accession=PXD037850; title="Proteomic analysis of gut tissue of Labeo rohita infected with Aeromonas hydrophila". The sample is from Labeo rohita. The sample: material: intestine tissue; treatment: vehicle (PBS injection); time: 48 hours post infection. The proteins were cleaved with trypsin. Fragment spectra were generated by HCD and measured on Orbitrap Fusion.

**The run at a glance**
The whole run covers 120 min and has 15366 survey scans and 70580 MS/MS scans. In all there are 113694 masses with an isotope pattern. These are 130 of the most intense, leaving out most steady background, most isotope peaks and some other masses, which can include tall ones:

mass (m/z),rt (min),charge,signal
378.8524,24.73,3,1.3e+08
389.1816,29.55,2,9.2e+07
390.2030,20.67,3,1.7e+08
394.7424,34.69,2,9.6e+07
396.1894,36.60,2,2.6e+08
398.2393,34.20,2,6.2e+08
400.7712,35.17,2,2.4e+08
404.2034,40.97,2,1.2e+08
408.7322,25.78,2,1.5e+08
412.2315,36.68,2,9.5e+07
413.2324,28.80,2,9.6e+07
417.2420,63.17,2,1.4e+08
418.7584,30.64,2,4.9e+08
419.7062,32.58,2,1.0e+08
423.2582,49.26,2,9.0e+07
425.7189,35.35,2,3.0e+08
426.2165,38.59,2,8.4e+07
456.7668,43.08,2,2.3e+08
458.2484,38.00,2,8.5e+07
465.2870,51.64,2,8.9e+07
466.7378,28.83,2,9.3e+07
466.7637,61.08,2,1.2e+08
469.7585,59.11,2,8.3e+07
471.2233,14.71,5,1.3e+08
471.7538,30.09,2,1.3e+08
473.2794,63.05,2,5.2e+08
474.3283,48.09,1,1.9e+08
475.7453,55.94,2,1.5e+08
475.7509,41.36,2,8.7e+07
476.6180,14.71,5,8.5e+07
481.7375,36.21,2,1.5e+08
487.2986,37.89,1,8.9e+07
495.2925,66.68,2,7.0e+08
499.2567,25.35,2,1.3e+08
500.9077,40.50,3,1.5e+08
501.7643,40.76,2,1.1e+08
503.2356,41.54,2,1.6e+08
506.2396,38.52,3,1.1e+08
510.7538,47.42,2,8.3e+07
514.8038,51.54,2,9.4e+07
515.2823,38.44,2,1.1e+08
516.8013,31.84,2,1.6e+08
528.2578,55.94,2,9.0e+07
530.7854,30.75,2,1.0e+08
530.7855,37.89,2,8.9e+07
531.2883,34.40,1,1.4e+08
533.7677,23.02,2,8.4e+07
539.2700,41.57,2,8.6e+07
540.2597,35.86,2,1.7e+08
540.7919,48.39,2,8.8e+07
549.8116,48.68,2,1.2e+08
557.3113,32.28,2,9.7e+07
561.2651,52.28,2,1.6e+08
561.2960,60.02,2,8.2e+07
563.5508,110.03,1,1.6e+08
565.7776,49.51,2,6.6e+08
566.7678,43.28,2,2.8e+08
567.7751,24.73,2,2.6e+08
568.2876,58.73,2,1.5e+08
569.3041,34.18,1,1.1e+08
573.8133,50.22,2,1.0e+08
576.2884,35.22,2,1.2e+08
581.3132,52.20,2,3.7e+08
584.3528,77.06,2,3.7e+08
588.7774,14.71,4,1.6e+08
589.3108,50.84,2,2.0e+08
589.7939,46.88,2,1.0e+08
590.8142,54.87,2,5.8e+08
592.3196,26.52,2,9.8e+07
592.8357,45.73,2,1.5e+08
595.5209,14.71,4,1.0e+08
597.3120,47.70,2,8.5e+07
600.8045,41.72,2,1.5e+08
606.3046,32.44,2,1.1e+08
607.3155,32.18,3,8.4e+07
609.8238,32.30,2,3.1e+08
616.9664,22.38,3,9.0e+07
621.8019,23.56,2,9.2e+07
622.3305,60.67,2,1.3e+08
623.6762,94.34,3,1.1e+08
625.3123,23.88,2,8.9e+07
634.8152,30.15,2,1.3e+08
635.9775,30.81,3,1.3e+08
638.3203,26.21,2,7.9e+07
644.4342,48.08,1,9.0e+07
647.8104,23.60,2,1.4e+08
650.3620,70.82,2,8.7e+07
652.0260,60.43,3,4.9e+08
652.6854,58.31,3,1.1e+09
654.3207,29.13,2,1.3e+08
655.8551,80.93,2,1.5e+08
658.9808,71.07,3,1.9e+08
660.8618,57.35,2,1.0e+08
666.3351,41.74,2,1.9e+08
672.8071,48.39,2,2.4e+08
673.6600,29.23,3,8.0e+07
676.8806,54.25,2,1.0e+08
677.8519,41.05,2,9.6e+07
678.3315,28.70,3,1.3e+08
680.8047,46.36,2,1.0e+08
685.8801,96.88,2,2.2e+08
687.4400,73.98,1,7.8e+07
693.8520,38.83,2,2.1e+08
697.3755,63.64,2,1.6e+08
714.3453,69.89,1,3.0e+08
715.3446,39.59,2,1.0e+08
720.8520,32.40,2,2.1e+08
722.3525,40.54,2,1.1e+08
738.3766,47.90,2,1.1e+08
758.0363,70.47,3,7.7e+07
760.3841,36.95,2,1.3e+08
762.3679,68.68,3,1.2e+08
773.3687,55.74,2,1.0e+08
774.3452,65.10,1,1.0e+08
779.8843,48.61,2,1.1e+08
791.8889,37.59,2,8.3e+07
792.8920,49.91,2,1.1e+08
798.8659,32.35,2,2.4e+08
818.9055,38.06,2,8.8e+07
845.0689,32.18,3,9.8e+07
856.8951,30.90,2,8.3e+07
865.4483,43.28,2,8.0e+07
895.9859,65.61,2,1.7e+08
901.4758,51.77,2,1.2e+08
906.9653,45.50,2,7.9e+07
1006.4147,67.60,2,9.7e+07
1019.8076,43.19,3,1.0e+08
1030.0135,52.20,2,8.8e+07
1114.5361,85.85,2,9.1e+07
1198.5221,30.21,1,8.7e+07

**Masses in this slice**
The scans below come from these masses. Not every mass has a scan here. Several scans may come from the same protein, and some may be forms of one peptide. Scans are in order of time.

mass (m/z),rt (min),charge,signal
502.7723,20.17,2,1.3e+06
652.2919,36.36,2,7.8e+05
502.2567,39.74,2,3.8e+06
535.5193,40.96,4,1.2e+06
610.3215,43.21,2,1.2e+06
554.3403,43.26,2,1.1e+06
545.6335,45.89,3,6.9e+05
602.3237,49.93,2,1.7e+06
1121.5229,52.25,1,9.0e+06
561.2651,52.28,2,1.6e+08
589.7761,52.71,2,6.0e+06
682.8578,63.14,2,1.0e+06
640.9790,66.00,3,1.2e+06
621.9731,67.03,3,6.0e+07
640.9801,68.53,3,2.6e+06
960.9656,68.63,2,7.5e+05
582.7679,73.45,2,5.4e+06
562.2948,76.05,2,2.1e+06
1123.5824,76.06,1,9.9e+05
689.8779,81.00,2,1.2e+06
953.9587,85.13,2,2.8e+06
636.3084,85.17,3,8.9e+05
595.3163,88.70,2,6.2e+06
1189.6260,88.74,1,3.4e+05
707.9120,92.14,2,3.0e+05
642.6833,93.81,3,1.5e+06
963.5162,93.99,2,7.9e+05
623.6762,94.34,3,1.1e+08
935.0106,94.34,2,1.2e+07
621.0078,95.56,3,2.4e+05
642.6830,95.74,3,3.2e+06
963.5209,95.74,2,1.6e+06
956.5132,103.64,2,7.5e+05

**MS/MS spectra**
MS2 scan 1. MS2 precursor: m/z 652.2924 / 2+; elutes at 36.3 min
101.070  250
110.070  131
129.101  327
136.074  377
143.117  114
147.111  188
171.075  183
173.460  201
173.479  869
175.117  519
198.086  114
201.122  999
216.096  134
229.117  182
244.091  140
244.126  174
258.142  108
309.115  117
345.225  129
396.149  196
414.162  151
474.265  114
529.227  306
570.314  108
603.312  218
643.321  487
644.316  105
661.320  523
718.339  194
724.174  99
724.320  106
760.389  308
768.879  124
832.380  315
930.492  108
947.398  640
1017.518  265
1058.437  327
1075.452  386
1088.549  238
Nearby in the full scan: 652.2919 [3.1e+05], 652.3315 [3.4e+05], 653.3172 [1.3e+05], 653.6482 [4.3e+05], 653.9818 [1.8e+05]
Interpreted peaks:
ion	m/z
y1	175.12
y3	345.23
y4	474.27
y5	603.31
y6	718.34
y7	832.38
y8	947.40
y9	1075.45
b2	229.12
y9-NH3	1058.44
y9-H2O^2+	529.23
a2	201.12
int. QD-CO	216.10
int. QD	244.09
immonium Q	101.07
Interpretation: DIQDNDEEAVR
Certainty: 99%

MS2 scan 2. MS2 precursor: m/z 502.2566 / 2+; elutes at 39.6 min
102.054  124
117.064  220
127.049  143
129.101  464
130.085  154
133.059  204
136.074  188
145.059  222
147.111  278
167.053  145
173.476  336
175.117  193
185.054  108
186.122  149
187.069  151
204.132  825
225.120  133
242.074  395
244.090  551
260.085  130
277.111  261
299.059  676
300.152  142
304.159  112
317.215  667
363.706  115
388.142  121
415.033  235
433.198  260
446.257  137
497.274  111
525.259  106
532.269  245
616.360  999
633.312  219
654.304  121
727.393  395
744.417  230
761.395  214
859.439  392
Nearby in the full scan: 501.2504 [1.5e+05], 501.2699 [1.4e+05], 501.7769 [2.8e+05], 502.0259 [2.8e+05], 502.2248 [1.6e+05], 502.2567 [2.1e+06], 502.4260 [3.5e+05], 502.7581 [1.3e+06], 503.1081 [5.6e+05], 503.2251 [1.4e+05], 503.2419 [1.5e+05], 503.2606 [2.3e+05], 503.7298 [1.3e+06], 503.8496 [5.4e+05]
Interpreted peaks:
ion	m/z
y1	147.11
y2	204.13
y3	317.22
y4	446.26
y6	616.36
y7	744.42
y8	859.44
b2	145.06
b3	260.09
b4	388.14
y1-H2O	129.10
y1-NH3	130.09
y2-H2O	186.12
y7-NH3	727.39
y7-H2O^2+	363.71
b2-H2O	127.05
b3-H2O	242.07
a2	117.06
int. GE	187.07
int. DQ	244.09
int. LGE	300.15
immonium E	102.05
Interpretation: GSDQLGELGK
Certainty: 99%

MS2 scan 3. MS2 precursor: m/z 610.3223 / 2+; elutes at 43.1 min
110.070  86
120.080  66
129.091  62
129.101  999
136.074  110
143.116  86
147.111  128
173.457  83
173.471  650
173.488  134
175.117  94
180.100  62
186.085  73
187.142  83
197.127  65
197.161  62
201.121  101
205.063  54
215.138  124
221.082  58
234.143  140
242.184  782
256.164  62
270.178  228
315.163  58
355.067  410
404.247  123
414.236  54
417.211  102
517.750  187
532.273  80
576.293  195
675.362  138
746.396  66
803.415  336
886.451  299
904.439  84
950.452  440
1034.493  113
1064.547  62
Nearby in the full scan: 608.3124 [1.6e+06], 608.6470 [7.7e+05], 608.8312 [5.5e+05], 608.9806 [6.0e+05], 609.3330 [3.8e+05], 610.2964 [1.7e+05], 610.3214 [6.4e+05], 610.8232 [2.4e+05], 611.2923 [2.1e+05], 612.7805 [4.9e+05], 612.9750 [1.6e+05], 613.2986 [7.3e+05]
Interpreted peaks:
ion	m/z
y1	147.11
y2	234.14
y4	404.25
y6	576.29
y7	675.36
y8	746.40
y9	803.42
y10	950.45
y11^2+	532.27
b2	270.18
b3	417.21
y10-CH4SO	886.45
a1	129.10
a2	242.18
int. M(+15.99)G	205.06
Interpretation: (+57.02)-VIM(+15.99)GAVGDAVSK
Certainty: 80%

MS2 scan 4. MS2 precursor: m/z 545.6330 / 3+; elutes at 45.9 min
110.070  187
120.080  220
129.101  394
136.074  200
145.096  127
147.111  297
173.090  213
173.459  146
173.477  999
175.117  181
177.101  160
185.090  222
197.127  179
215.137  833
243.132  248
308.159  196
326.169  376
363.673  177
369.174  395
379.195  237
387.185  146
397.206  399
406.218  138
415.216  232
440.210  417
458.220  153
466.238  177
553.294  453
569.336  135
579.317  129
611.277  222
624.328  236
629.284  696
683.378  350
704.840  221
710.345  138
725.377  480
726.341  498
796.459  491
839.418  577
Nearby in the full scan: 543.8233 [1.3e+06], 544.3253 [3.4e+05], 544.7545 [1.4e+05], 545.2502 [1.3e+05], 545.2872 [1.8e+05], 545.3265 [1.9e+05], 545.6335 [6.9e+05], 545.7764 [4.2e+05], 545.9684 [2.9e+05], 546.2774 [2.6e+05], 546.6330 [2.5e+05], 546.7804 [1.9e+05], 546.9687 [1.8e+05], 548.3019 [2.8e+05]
Interpreted peaks:
ion	m/z
y1	147.11
y5	569.34
y6	683.38
y7	796.46
b2	243.13
b5	629.28
b6	726.34
b6^2+	363.67
b7	839.42
y1-H2O	129.10
b5-H2O	611.28
a2	215.14
int. DPI	326.17
int. INTH	466.24
immonium H	110.07
Interpretation: ELRDDPIINTHLAK
Certainty: 99%

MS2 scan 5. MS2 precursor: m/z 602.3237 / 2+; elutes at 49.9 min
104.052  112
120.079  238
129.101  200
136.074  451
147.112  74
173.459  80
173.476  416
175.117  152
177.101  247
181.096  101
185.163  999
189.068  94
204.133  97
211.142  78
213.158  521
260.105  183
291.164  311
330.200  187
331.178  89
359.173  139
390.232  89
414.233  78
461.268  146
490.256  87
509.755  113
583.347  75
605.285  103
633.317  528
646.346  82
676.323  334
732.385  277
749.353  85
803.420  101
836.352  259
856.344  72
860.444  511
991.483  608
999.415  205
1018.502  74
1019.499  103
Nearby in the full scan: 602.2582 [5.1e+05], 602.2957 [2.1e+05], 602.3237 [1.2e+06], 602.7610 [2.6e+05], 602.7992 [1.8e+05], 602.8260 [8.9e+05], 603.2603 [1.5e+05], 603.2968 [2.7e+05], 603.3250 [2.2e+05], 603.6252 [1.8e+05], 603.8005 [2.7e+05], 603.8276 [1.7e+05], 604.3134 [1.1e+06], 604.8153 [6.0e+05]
Interpreted peaks: none
Interpretation: no reliable match

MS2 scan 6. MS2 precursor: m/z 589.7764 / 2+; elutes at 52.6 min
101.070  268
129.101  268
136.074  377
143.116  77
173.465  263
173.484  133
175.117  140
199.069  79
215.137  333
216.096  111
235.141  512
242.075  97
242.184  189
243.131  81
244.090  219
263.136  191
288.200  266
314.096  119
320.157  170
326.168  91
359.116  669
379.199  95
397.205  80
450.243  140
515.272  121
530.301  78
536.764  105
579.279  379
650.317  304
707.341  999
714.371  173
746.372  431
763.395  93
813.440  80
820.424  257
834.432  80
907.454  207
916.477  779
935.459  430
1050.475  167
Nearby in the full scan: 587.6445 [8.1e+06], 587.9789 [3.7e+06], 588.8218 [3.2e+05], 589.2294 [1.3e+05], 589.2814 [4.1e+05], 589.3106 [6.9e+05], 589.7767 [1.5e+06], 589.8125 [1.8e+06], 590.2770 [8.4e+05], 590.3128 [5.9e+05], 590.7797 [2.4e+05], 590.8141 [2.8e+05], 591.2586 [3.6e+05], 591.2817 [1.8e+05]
Interpreted peaks:
ion	m/z
y1	175.12
y4	450.24
y5	579.28
y6	650.32
y7	707.34
y8	820.42
y10	1050.48
b2	244.09
b3	359.12
a1	101.07
a2	216.10
Interpretation: (+57.02)-ADDIGAEAFGR
Certainty: 85%

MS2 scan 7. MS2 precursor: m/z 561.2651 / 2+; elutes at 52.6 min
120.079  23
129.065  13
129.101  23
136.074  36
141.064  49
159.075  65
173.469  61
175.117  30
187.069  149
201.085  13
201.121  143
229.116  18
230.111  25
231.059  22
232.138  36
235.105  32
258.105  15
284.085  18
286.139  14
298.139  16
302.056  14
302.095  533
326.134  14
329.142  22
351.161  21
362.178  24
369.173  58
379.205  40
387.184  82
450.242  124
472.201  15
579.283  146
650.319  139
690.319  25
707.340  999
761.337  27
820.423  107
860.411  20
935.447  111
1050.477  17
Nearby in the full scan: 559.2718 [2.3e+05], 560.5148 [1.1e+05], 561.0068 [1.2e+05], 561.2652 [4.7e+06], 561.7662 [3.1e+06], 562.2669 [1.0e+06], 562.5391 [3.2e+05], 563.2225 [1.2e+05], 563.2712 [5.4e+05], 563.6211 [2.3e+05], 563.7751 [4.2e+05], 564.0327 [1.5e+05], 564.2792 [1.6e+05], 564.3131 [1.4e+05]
Relative to scan 6, the neutral mass is about 57.02 Da lighter. The peaks in common include scan 6's y1, y4, y5, y6, y7, y8 and y10. Moved by the same mass: that scan's b2 to 187.07, b3 to 302.10.
Interpreted peaks:
ion	m/z
y1	175.12
y2	232.14
y3	379.21
y4	450.24
y5	579.28
y6	650.32
y7	707.34
y8	820.42
y9	935.45
y10	1050.48
b2	187.07
b3	302.10
b5	472.20
y3-NH3	362.18
y7-NH3	690.32
b3-H2O	284.09
a2	159.08
int. GA	129.07
int. AE	201.09
int. DI-CO	201.12
int. DI	229.12
int. DD	231.06
int. GAE	258.11
int. DIG	286.14
int. GAEA	329.14
immonium F	120.08
Interpretation: ADDIGAEAFGR
Certainty: 99%

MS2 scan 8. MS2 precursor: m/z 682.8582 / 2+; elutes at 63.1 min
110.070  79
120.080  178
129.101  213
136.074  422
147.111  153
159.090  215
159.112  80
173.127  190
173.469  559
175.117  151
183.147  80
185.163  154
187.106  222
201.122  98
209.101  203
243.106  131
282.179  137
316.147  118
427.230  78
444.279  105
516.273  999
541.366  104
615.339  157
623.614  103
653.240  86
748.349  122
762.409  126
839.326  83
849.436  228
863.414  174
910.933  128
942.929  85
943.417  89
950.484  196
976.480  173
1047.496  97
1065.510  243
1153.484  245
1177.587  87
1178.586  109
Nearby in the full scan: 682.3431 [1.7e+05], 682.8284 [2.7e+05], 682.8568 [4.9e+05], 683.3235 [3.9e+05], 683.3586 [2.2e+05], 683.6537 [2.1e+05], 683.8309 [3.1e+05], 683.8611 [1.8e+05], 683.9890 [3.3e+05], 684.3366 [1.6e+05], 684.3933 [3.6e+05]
Interpreted peaks:
ion	m/z
y1	147.11
y5	516.27
y6	615.34
y7	762.41
y9	950.48
y10	1065.51
y11	1178.59
b2	187.11
b8	849.44
y1-H2O	129.10
y10-H2O	1047.50
b3-H2O	282.18
a2	159.11
int. SL-CO	173.13
int. SL	201.12
int. SLD	316.15
immonium F	120.08
Interpretation: VSLDTSFVPNTGK
Certainty: 99%

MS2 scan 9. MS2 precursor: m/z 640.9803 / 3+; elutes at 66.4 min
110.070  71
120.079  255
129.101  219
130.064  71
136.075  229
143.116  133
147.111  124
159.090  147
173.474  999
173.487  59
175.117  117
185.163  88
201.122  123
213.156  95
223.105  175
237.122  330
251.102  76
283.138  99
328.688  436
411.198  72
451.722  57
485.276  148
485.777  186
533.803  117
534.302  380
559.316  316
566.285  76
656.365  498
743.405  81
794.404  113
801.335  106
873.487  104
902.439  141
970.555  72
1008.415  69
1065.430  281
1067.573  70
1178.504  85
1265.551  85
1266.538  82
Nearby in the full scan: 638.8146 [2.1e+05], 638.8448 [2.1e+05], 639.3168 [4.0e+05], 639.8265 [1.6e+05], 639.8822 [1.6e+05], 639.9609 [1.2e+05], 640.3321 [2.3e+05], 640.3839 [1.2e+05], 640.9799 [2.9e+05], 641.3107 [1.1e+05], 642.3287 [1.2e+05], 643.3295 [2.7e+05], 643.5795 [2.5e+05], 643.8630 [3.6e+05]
Interpreted peaks:
ion	m/z
y1	147.11
y6	559.32
y7	656.37
y7^2+	328.69
y8	743.41
b8	1065.43
b9	1178.50
b10	1265.55
y1-H2O	129.10
y5-NH3	485.28
int. PGGA	283.14
int. PGGAQ	411.20
immonium H	110.07
immonium F	120.08
immonium Y	136.08
immonium W	159.09
Interpretation: (+57.02)-TYFSHWADLSPGGAQVK
Certainty: 30%
Could also be: TYFSH(+57.02)WADLSPGGAQVK, probability 10%

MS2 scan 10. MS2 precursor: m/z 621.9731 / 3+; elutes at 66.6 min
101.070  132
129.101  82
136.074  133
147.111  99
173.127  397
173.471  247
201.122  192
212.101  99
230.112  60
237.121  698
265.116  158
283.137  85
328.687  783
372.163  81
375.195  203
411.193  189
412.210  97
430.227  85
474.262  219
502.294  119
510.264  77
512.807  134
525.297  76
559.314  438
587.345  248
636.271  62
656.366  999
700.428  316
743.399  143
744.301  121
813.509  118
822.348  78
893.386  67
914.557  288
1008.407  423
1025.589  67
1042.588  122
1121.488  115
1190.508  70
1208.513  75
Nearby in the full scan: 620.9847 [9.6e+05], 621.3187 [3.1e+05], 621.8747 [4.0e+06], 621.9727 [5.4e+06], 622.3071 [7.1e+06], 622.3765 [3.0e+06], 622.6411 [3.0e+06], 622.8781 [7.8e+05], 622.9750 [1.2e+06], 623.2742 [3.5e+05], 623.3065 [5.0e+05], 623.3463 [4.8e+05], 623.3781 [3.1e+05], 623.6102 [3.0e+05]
Interpreted peaks:
ion	m/z
y1	147.11
y5	502.29
y6	559.31
y7	656.37
y7^2+	328.69
y8	743.40
b2	265.12
b5	636.27
b6	822.35
b7	893.39
b8	1008.41
b9	1121.49
y1-H2O	129.10
b10-H2O	1190.51
a2	237.12
int. LS-CO	173.13
int. LS	201.12
int. PGG	212.10
int. PGGA	283.14
int. FSH	372.16
int. PGGAQ	411.19
int. PGGAQV	510.26
immonium Q	101.07
immonium Y	136.07
Interpretation: TYFSHWADLSPGGAQVK
Certainty: 99%

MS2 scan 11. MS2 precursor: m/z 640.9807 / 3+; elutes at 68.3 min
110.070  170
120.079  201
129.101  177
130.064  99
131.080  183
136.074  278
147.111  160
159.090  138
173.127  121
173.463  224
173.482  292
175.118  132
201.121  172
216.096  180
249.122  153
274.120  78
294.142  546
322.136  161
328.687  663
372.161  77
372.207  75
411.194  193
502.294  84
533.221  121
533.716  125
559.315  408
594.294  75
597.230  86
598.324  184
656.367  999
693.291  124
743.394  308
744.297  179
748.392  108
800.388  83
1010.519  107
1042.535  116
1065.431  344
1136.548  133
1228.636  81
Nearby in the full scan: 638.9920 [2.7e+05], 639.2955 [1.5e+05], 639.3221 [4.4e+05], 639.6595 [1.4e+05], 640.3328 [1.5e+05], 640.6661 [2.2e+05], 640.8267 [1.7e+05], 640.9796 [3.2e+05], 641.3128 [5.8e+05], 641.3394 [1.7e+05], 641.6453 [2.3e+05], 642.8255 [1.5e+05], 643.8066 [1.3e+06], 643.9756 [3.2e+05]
Compared with scan 10, the neutral mass is about 57.02 Da heavier. Shared peaks include scan 10's y1, y5, y6, y7, y7^2+ and y8. Shifted by that mass: scan 10's b2 to 322.14, b5 to 693.29, b8 to 1065.43.
Interpreted peaks:
ion	m/z
y1	147.11
y5	502.29
y6	559.32
y7	656.37
y7^2+	328.69
y8	743.39
y8^2+	372.21
y11	1042.54
y12	1228.64
y15^2+	800.39
b2	322.14
b5	693.29
b8	1065.43
b8^2+	533.22
y1-H2O	129.10
a1	131.08
a2	294.14
int. LS-CO	173.13
int. LS	201.12
int. FSH	372.16
int. PGGAQ	411.19
immonium H	110.07
immonium F	120.08
immonium Y	136.07
immonium W	159.09
Interpretation: (+57.02)-TYFSHWADLSPGGAQVK
Certainty: 65%

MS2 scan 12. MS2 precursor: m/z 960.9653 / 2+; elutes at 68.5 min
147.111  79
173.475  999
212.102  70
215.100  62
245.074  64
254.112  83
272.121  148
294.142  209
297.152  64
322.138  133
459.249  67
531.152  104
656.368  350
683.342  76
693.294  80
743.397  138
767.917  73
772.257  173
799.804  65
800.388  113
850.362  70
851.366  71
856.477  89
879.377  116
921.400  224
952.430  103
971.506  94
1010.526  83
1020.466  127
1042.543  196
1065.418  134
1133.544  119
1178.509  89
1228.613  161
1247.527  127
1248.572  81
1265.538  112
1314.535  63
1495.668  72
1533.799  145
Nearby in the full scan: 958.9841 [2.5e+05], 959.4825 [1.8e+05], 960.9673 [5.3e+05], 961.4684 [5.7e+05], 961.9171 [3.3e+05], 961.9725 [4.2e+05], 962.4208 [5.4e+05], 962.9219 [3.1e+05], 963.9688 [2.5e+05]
Interpreted peaks:
ion	m/z
y1	147.11
y7	656.37
y8	743.40
y9	856.48
y10	971.51
y11	1042.54
y12	1228.61
y13^2+	683.34
y15^2+	800.39
b2	322.14
b5	693.29
b6	879.38
b8	1065.42
b9	1178.51
b10	1265.54
b10-H2O	1247.53
a2	294.14
p-NH3^2+	952.43
int. PGG	212.10
Interpretation: (+57.02)-TYFSHWADLSPGGAQVK
Certainty: 40%

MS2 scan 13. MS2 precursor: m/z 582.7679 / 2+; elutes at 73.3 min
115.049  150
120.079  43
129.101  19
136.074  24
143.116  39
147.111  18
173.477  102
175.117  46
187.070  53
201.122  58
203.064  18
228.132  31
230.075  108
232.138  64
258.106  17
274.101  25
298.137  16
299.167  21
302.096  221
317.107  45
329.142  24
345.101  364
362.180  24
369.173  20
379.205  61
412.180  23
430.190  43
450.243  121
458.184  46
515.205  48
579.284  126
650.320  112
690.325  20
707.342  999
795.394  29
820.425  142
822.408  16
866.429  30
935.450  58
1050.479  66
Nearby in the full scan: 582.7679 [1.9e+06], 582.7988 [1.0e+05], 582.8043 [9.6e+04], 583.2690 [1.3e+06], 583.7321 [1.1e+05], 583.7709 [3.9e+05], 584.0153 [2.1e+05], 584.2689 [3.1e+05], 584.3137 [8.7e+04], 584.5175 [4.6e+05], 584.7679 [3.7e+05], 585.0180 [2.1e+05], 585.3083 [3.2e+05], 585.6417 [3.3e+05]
Against scan 6, this peptide measures about 14.02 Da lighter. Recurring here: scan 6's y1, y4, y5, y6, y7, y8 and y10. Moved by the same mass: scan 6's b2 to 230.08, b3 to 345.10.
Interpreted peaks:
ion	m/z
y1	175.12
y2	232.14
y3	379.21
y4	450.24
y5	579.28
y6	650.32
y7	707.34
y8	820.43
y9	935.45
y10	1050.48
b1	115.05
b2	230.08
b3	345.10
b4	458.18
b5	515.21
y3-NH3	362.18
a3	317.11
a4	430.19
int. GAE	258.11
int. GAEA	329.14
immonium F	120.08
Interpretation: (+43.01)-ADDIGAEAFGR
Certainty: 90%

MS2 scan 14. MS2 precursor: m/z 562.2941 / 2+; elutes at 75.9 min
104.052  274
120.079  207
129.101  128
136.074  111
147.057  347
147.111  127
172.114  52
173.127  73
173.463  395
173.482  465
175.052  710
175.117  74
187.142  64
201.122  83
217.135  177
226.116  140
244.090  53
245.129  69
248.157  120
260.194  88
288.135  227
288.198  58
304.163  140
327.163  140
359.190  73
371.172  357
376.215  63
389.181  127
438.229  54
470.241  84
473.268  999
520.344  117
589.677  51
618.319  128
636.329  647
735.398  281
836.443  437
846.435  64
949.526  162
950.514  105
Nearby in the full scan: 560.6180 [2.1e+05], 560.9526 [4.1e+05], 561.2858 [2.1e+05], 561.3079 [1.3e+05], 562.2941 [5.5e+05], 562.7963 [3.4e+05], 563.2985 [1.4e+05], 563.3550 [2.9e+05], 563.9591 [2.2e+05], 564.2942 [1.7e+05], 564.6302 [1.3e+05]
Interpreted peaks:
ion	m/z
y1	147.11
y2	248.16
y3	376.22
y4	473.27
y5	636.33
y6	735.40
y7	836.44
y8	949.53
b1	175.05
b2	288.14
b3	389.18
y1-H2O	129.10
y3-NH3	359.19
y5-H2O	618.32
b3-H2O	371.17
b4-H2O	470.24
a1	147.06
int. TV-CO	173.13
int. TV	201.12
int. PQ	226.12
int. PQT	327.16
immonium M	104.05
immonium Y	136.07
Interpretation: (+43.01)-MLTVYPQTK
Certainty: 90%

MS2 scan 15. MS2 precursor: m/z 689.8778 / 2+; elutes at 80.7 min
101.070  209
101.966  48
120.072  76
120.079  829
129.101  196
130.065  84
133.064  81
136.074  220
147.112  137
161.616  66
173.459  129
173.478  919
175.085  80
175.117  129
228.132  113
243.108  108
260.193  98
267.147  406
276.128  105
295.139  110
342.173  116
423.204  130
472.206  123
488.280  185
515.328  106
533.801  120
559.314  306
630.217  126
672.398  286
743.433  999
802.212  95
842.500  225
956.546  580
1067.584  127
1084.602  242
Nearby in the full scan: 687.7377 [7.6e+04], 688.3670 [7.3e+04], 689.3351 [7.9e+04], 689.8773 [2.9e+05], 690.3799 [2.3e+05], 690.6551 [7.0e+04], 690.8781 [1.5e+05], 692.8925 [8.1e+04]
Interpreted peaks:
ion	m/z
y1	175.12
y4	488.28
y5	559.31
y6	672.40
y7	743.43
y8	842.50
y9	956.55
y10	1084.60
b2	295.14
b3	423.20
y10-NH3	1067.58
y10-H2O^2+	533.80
a2	267.15
int. QN	243.11
int. QNV	342.17
immonium Q	101.07
immonium F	120.08
Interpretation: FFQNVALALAER
Certainty: 99%

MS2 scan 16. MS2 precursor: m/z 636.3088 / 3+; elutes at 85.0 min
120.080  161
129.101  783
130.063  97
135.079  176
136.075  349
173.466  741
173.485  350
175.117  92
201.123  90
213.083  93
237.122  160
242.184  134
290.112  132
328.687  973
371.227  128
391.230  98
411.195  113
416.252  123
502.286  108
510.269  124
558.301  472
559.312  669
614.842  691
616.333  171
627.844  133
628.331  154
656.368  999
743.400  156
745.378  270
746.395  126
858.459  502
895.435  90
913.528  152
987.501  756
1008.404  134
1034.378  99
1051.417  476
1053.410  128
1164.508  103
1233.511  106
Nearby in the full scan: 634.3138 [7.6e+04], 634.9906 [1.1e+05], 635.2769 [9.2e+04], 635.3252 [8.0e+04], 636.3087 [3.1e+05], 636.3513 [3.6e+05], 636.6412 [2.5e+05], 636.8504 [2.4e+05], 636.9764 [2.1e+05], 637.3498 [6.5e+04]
Interpreted peaks:
ion	m/z
y6	559.31
y7	656.37
y7^2+	328.69
y8	743.40
b8	1051.42
b9	1164.51
y1-H2O	129.10
b2-H2O	290.11
b10-H2O	1233.51
int. PGGAQ	411.20
immonium F	120.08
immonium Y	136.08
Interpretation: (+43.01)-TYFSHWADLSPGGAQVK
Certainty: 40%

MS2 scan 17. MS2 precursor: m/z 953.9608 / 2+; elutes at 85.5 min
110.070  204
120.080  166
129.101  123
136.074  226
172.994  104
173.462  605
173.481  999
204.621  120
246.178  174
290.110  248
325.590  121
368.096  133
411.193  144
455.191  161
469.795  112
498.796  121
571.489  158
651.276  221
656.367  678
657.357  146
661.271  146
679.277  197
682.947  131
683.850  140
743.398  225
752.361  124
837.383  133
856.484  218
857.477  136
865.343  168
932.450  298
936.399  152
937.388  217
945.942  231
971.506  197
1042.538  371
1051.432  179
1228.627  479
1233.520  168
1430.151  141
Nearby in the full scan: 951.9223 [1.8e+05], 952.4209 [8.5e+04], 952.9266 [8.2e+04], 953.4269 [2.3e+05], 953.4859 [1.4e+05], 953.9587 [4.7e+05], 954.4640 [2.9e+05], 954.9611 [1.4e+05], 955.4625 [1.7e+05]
Compared with scan 10, the neutral mass is about 43.01 Da heavier. Recurring here: that scan's y7 and y8. Shifted by that mass: that scan's b5 to 679.28, b6 to 865.34, b7 to 936.40, b8 to 1051.43.
Interpreted peaks:
ion	m/z
y2	246.18
y7	656.37
y8	743.40
y9	856.48
y10	971.51
y11	1042.54
y12	1228.63
b3	455.19
b5	679.28
b6	865.34
b7	936.40
b8	1051.43
y1-H2O	129.10
b2-H2O	290.11
b5-H2O	661.27
b10-H2O	1233.52
int. PGGAQ	411.19
immonium H	110.07
immonium F	120.08
immonium Y	136.07
Interpretation: (+43.01)-TYFSHWADLSPGGAQVK
Certainty: 90%

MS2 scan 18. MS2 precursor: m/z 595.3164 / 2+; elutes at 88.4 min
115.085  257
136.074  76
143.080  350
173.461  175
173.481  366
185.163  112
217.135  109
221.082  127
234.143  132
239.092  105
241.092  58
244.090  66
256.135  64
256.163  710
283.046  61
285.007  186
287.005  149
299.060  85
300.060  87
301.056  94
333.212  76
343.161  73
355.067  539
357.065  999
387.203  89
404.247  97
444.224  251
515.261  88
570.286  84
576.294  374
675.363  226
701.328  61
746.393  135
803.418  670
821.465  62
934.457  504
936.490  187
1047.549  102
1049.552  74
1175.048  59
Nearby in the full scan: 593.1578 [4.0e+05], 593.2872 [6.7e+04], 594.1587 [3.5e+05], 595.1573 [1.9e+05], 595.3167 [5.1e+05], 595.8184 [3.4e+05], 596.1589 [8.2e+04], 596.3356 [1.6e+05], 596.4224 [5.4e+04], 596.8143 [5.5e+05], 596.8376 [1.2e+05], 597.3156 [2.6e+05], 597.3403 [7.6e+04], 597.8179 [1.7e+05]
Interpreted peaks:
ion	m/z
y2	234.14
y3	333.21
y4	404.25
y6	576.29
y7	675.36
y8	746.39
y9	803.42
y10	934.46
y11	1047.55
b1	143.08
b2	256.16
b3	387.20
b4	444.22
b5	515.26
a1	115.09
int. GDA	244.09
Interpretation: (+43.01)-VIMGAVGDAVSK
Certainty: 90%

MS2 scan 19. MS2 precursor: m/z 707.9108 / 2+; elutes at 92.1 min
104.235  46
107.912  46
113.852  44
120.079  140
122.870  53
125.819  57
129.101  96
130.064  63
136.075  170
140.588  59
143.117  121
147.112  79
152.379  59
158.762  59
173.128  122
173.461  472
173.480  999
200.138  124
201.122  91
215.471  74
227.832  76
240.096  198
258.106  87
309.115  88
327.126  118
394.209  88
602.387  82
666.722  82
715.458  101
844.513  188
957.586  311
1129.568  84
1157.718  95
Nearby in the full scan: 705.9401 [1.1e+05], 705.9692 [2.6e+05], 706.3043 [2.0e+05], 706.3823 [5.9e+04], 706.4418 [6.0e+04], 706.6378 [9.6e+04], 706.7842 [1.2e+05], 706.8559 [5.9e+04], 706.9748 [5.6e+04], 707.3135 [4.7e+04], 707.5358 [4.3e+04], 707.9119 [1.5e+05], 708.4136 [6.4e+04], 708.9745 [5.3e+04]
Interpreted peaks:
ion	m/z
y1	147.11
y6	602.39
y7	715.46
y8	844.51
y9	957.59
y11	1157.72
b2	258.11
y1-H2O	129.10
y2-H2O	200.14
y2-NH3	201.12
b2-H2O	240.10
b3-H2O	327.13
Interpretation: EQSILELGTLLAK
Certainty: 99%

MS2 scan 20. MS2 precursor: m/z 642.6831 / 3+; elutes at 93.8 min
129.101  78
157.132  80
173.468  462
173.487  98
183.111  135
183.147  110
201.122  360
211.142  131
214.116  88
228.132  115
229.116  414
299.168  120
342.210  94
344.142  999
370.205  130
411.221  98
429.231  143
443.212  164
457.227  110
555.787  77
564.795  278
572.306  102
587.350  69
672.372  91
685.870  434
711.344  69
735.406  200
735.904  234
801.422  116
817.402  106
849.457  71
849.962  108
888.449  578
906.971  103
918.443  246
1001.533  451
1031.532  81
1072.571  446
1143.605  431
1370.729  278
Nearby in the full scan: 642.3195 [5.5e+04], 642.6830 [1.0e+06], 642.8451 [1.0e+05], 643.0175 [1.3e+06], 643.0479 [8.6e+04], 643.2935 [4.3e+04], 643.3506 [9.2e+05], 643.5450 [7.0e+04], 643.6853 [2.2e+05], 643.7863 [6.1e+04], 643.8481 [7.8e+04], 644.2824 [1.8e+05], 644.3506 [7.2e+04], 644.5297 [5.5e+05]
Interpreted peaks:
ion	m/z
y3^2+	183.11
y5	672.37
y6	801.42
y7	888.45
y8	1001.53
y9	1072.57
y10	1143.61
y10^2+	572.31
y13	1370.73
y13^2+	685.87
y14^2+	735.41
y16^2+	849.46
y17^2+	906.97
b2	229.12
b3	344.14
b4	457.23
y1-H2O	129.10
a2	201.12
a4	429.23
int. VGG	214.12
int. GGL	228.13
int. GGLA	299.17
int. DDLV	443.21
y14^2+ isotope	735.90
y16^2+ isotope	849.96
Interpretation: IDDLVGGLAALSELH(+57.02)AFK
Certainty: 70%

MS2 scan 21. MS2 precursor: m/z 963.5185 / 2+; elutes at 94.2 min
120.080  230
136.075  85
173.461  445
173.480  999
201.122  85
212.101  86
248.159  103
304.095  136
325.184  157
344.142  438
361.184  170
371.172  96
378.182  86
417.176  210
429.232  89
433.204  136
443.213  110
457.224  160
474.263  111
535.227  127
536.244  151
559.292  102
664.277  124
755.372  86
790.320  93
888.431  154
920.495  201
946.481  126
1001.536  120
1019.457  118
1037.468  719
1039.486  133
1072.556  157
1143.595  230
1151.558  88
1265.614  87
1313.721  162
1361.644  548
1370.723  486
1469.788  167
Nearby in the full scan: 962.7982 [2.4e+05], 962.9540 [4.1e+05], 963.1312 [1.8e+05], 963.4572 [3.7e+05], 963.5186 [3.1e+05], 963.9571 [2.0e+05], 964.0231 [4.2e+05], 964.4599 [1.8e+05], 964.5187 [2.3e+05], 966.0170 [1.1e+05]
Interpreted peaks:
ion	m/z
y4	559.29
y7	888.43
y8	1001.54
y9	1072.56
y10	1143.60
y12	1313.72
y13	1370.72
y14	1469.79
b3	344.14
b4	457.22
a2	201.12
a4	429.23
immonium F	120.08
Interpretation: IDDLVGGLAALSELH(+57.02)AFK
Certainty: 35%

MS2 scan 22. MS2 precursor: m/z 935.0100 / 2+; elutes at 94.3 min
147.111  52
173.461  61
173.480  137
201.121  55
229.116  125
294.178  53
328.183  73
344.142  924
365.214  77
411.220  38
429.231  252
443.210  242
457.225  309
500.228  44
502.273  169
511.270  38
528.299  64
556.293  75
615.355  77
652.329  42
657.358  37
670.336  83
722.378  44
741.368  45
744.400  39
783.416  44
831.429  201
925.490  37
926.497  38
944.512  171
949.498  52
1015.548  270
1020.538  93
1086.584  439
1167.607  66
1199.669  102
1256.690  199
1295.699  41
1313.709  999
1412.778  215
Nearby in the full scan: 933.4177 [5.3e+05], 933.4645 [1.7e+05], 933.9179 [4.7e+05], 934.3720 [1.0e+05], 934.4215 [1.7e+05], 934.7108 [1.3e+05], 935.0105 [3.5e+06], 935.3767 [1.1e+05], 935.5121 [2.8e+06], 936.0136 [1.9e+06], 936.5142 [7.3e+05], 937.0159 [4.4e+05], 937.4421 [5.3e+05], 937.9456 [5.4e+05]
Interpreted peaks:
ion	m/z
y1	147.11
y2	294.18
y3	365.21
y4	502.27
y5	615.36
y6	744.40
y7	831.43
y8	944.51
y9	1015.55
y10	1086.58
y11	1199.67
y12	1256.69
y13	1313.71
y13^2+	657.36
y14	1412.78
b2	229.12
b3	344.14
b4	457.23
b5	556.29
b7	670.34
b8	783.42
b10	925.49
y13-H2O	1295.70
b7-H2O	652.33
a2	201.12
a4	429.23
a5	528.30
int. DLV	328.18
int. DDLV	443.21
b10 isotope	926.50
Interpretation: IDDLVGGLAALSELHAFK
Certainty: 99%

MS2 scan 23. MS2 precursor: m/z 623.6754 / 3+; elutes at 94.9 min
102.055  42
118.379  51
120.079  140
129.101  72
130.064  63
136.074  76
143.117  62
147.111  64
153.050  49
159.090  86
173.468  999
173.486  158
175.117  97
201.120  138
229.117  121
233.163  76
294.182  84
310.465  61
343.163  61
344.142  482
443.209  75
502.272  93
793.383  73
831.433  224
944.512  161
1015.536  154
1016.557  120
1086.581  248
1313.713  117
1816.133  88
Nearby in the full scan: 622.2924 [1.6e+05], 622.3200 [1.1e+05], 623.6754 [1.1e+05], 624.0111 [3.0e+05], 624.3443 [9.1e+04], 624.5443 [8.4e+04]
Same neutral mass as scan 22, at another charge. Recurring here: that scan's b3, y1, y2, y4, y7, y8, y10 and y13.
Interpreted peaks:
ion	m/z
y1	147.11
y2	294.18
y4	502.27
y7	831.43
y8	944.51
y10	1086.58
y13	1313.71
b2	229.12
b3	344.14
y1-H2O	129.10
a2	201.12
int. DDLV	443.21
immonium E	102.06
immonium F	120.08
Interpretation: IDDLVGGLAALSELHAFK
Certainty: 99%

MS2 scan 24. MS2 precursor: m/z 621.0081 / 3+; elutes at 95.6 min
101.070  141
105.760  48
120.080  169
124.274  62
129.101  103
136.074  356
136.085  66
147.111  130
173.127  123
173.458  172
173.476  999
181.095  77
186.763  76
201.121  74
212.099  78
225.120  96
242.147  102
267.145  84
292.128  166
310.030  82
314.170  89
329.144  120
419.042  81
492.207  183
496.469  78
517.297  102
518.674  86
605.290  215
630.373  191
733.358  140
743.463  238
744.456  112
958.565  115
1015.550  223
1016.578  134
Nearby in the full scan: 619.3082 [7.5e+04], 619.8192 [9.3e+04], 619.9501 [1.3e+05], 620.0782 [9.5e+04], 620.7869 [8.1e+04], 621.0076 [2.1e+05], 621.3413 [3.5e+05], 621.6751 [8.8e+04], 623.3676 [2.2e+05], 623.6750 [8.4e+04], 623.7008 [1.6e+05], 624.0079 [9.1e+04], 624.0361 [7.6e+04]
Interpreted peaks:
ion	m/z
y1	147.11
y4	517.30
y5	630.37
y6	743.46
y8	958.57
b2	292.13
b4	492.21
b5	605.29
b6	733.36
y1-H2O	129.10
int. EAL	314.17
int. QEA	329.14
immonium Q	101.07
immonium Y	136.07
Interpretation: YQEALQLGSQLLQELK
Certainty: 99%

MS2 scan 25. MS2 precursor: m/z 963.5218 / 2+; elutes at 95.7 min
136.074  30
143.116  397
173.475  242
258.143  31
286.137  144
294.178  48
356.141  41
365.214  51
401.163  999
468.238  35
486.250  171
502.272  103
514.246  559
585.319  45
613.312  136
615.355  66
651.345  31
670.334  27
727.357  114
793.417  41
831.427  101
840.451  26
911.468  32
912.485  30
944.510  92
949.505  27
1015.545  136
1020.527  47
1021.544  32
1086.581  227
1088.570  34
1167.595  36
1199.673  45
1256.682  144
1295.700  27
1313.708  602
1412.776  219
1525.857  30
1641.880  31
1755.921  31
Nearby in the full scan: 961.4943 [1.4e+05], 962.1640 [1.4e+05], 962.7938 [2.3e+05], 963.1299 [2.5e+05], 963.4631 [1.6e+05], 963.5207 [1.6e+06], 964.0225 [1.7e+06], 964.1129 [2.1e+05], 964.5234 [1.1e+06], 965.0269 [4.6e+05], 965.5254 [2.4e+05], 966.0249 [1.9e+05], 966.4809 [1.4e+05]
Relative to scan 22, this peptide measures about 57.02 Da heavier. Recurring here: that scan's y7, y8, y9, y10, y11, y12, y13 and y14. Moved by the same mass: that scan's b2 to 286.14, b3 to 401.16, b4 to 514.25, b5 to 613.31, b7 to 727.36.
Interpreted peaks:
ion	m/z
y2	294.18
y3	365.21
y4	502.27
y5	615.36
y7	831.43
y8	944.51
y9	1015.55
y10	1086.58
y11	1199.67
y12	1256.68
y13	1313.71
y14	1412.78
y15	1525.86
y17	1755.92
b2	286.14
b3	401.16
b4	514.25
b5	613.31
b6	670.33
b7	727.36
b9	911.47
y13-H2O	1295.70
a1	143.12
a2	258.14
a4	486.25
a5	585.32
Interpretation: (+57.02)-IDDLVGGLAALSELHAFK
Certainty: 90%

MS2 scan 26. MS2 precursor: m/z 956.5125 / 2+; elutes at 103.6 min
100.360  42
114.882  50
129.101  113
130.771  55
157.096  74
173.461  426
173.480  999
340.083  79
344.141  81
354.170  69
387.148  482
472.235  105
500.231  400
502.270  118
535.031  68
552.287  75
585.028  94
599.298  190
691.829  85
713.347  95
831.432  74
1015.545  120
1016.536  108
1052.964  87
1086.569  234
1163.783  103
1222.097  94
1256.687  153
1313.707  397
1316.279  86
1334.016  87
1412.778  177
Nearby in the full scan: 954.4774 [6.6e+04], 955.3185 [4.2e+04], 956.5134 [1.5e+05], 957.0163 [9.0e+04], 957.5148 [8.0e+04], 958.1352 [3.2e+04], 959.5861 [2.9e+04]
Against scan 25, the neutral mass is about 14.02 Da lighter. Shared peaks include scan 25's y4, y7, y9, y12, y13 and y14. Moved by the same mass: that scan's b3 to 387.15, b4 to 500.23, b5 to 599.30, b7 to 713.35.
Interpreted peaks:
ion	m/z
y4	502.27
y7	831.43
y9	1015.55
y12	1256.69
y13	1313.71
y14	1412.78
b1	157.10
b3	387.15
b4	500.23
b5	599.30
b7	713.35
a1	129.10
a4	472.24
int. DDL	344.14
Interpretation: (+43.01)-IDDLVGGLAALSELHAFK
Certainty: 90%

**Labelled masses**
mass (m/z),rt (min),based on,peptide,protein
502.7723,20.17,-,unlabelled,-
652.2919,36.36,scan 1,DIQDNDEEAVR,a variant or close relative of 26S proteasome non-ATPase regulatory subunit 11B (A0A498LWM7)
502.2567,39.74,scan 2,GSDQLGELGK,"ATPase inhibitor, mitochondrial (A0A498NVV9)"
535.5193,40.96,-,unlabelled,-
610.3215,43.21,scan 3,(+57.02)-VIM(+15.99)GAVGDAVSK (uncertain),"Hemoglobin subunit alpha (A0A498MPP4) (or a close relative), if the peptide is right"
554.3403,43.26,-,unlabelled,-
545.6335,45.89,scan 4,ELRDDPIINTHLAK,26S proteasome non-ATPase regulatory subunit 11B (A0A498LWM7)
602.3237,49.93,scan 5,unlabelled,-
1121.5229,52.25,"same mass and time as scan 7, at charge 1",ADDIGAEAFGR,Hemoglobin subunit alpha (A0A498MPP4) (or a close relative)
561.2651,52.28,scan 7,ADDIGAEAFGR,Hemoglobin subunit alpha (A0A498MPP4) (or a close relative)
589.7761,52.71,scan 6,(+57.02)-ADDIGAEAFGR,Hemoglobin subunit alpha (A0A498MPP4) (or a close relative)
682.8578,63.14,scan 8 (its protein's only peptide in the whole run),VSLDTSFVPNTGK,Non-selective voltage-gated ion channel VDAC3 (A0ABQ8MBG5) (rests on one peptide)
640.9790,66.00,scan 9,(+57.02)-TYFSHWADLSPGGAQVK (only a guess),"Hemoglobin subunit alpha (A0A498MPP4) (or a close relative), if the peptide is right"
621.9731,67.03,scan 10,TYFSHWADLSPGGAQVK,Hemoglobin subunit alpha (A0A498MPP4) (or a close relative)
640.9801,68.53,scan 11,(+57.02)-TYFSHWADLSPGGAQVK (uncertain),"Hemoglobin subunit alpha (A0A498MPP4) (or a close relative), if the peptide is right"
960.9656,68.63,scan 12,(+57.02)-TYFSHWADLSPGGAQVK (only a guess),"Hemoglobin subunit alpha (A0A498MPP4) (or a close relative), if the peptide is right"
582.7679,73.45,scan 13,(+43.01)-ADDIGAEAFGR,Hemoglobin subunit alpha (A0A498MPP4) (or a close relative)
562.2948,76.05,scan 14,(+43.01)-MLTVYPQTK,Hemoglobin subunit alpha (A0A498MPP4) (or a close relative)
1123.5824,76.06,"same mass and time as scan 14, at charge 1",(+43.01)-MLTVYPQTK,Hemoglobin subunit alpha (A0A498MPP4) (or a close relative)
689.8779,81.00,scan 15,FFQNVALALAER,Hemoglobin subunit alpha (A0A498MPP4) (or a close relative)
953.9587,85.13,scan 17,(+43.01)-TYFSHWADLSPGGAQVK,Hemoglobin subunit alpha (A0A498MPP4) (or a close relative)
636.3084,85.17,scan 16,(+43.01)-TYFSHWADLSPGGAQVK (only a guess),"Hemoglobin subunit alpha (A0A498MPP4) (or a close relative), if the peptide is right"
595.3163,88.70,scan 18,(+43.01)-VIMGAVGDAVSK,Hemoglobin subunit alpha (A0A498MPP4) (or a close relative)
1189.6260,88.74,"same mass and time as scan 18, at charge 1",(+43.01)-VIMGAVGDAVSK,Hemoglobin subunit alpha (A0A498MPP4) (or a close relative)
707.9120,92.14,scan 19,EQSILELGTLLAK,26S proteasome non-ATPase regulatory subunit 11B (A0A498LWM7)
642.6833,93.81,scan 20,IDDLVGGLAALSELH(+57.02)AFK (uncertain),"Hemoglobin subunit alpha (A0A498MPP4) (or a close relative), if the peptide is right"
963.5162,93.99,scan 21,IDDLVGGLAALSELH(+57.02)AFK (only a guess),"Hemoglobin subunit alpha (A0A498MPP4) (or a close relative), if the peptide is right"
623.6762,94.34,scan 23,IDDLVGGLAALSELHAFK,Hemoglobin subunit alpha (A0A498MPP4) (or a close relative)
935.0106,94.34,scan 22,IDDLVGGLAALSELHAFK,Hemoglobin subunit alpha (A0A498MPP4) (or a close relative)
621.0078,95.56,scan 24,YQEALQLGSQLLQELK,26S proteasome non-ATPase regulatory subunit 11B (A0A498LWM7)
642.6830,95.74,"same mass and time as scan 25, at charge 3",(+57.02)-IDDLVGGLAALSELHAFK,Hemoglobin subunit alpha (A0A498MPP4) (or a close relative)
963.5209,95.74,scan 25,(+57.02)-IDDLVGGLAALSELHAFK,Hemoglobin subunit alpha (A0A498MPP4) (or a close relative)
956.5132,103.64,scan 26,(+43.01)-IDDLVGGLAALSELHAFK,Hemoglobin subunit alpha (A0A498MPP4) (or a close relative)

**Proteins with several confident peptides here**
- Scans 1, 4, 19 and 24: 4 peptides of 26S proteasome non-ATPase regulatory subunit 11B (ROHU_031324, A0A498LWM7) or of its close relatives.
- Scans 6, 7, 10, 13, 14, 15, 17, 18, 22, 23, 25 and 26: 6 peptides of Hemoglobin subunit alpha (ROHU_017595, A0A498MPP4). These scans cover residues 22-58, 63-92 and 130-141 of its 143 residues. Scans 3, 9, 11, 12, 16, 20 and 21 may belong here too.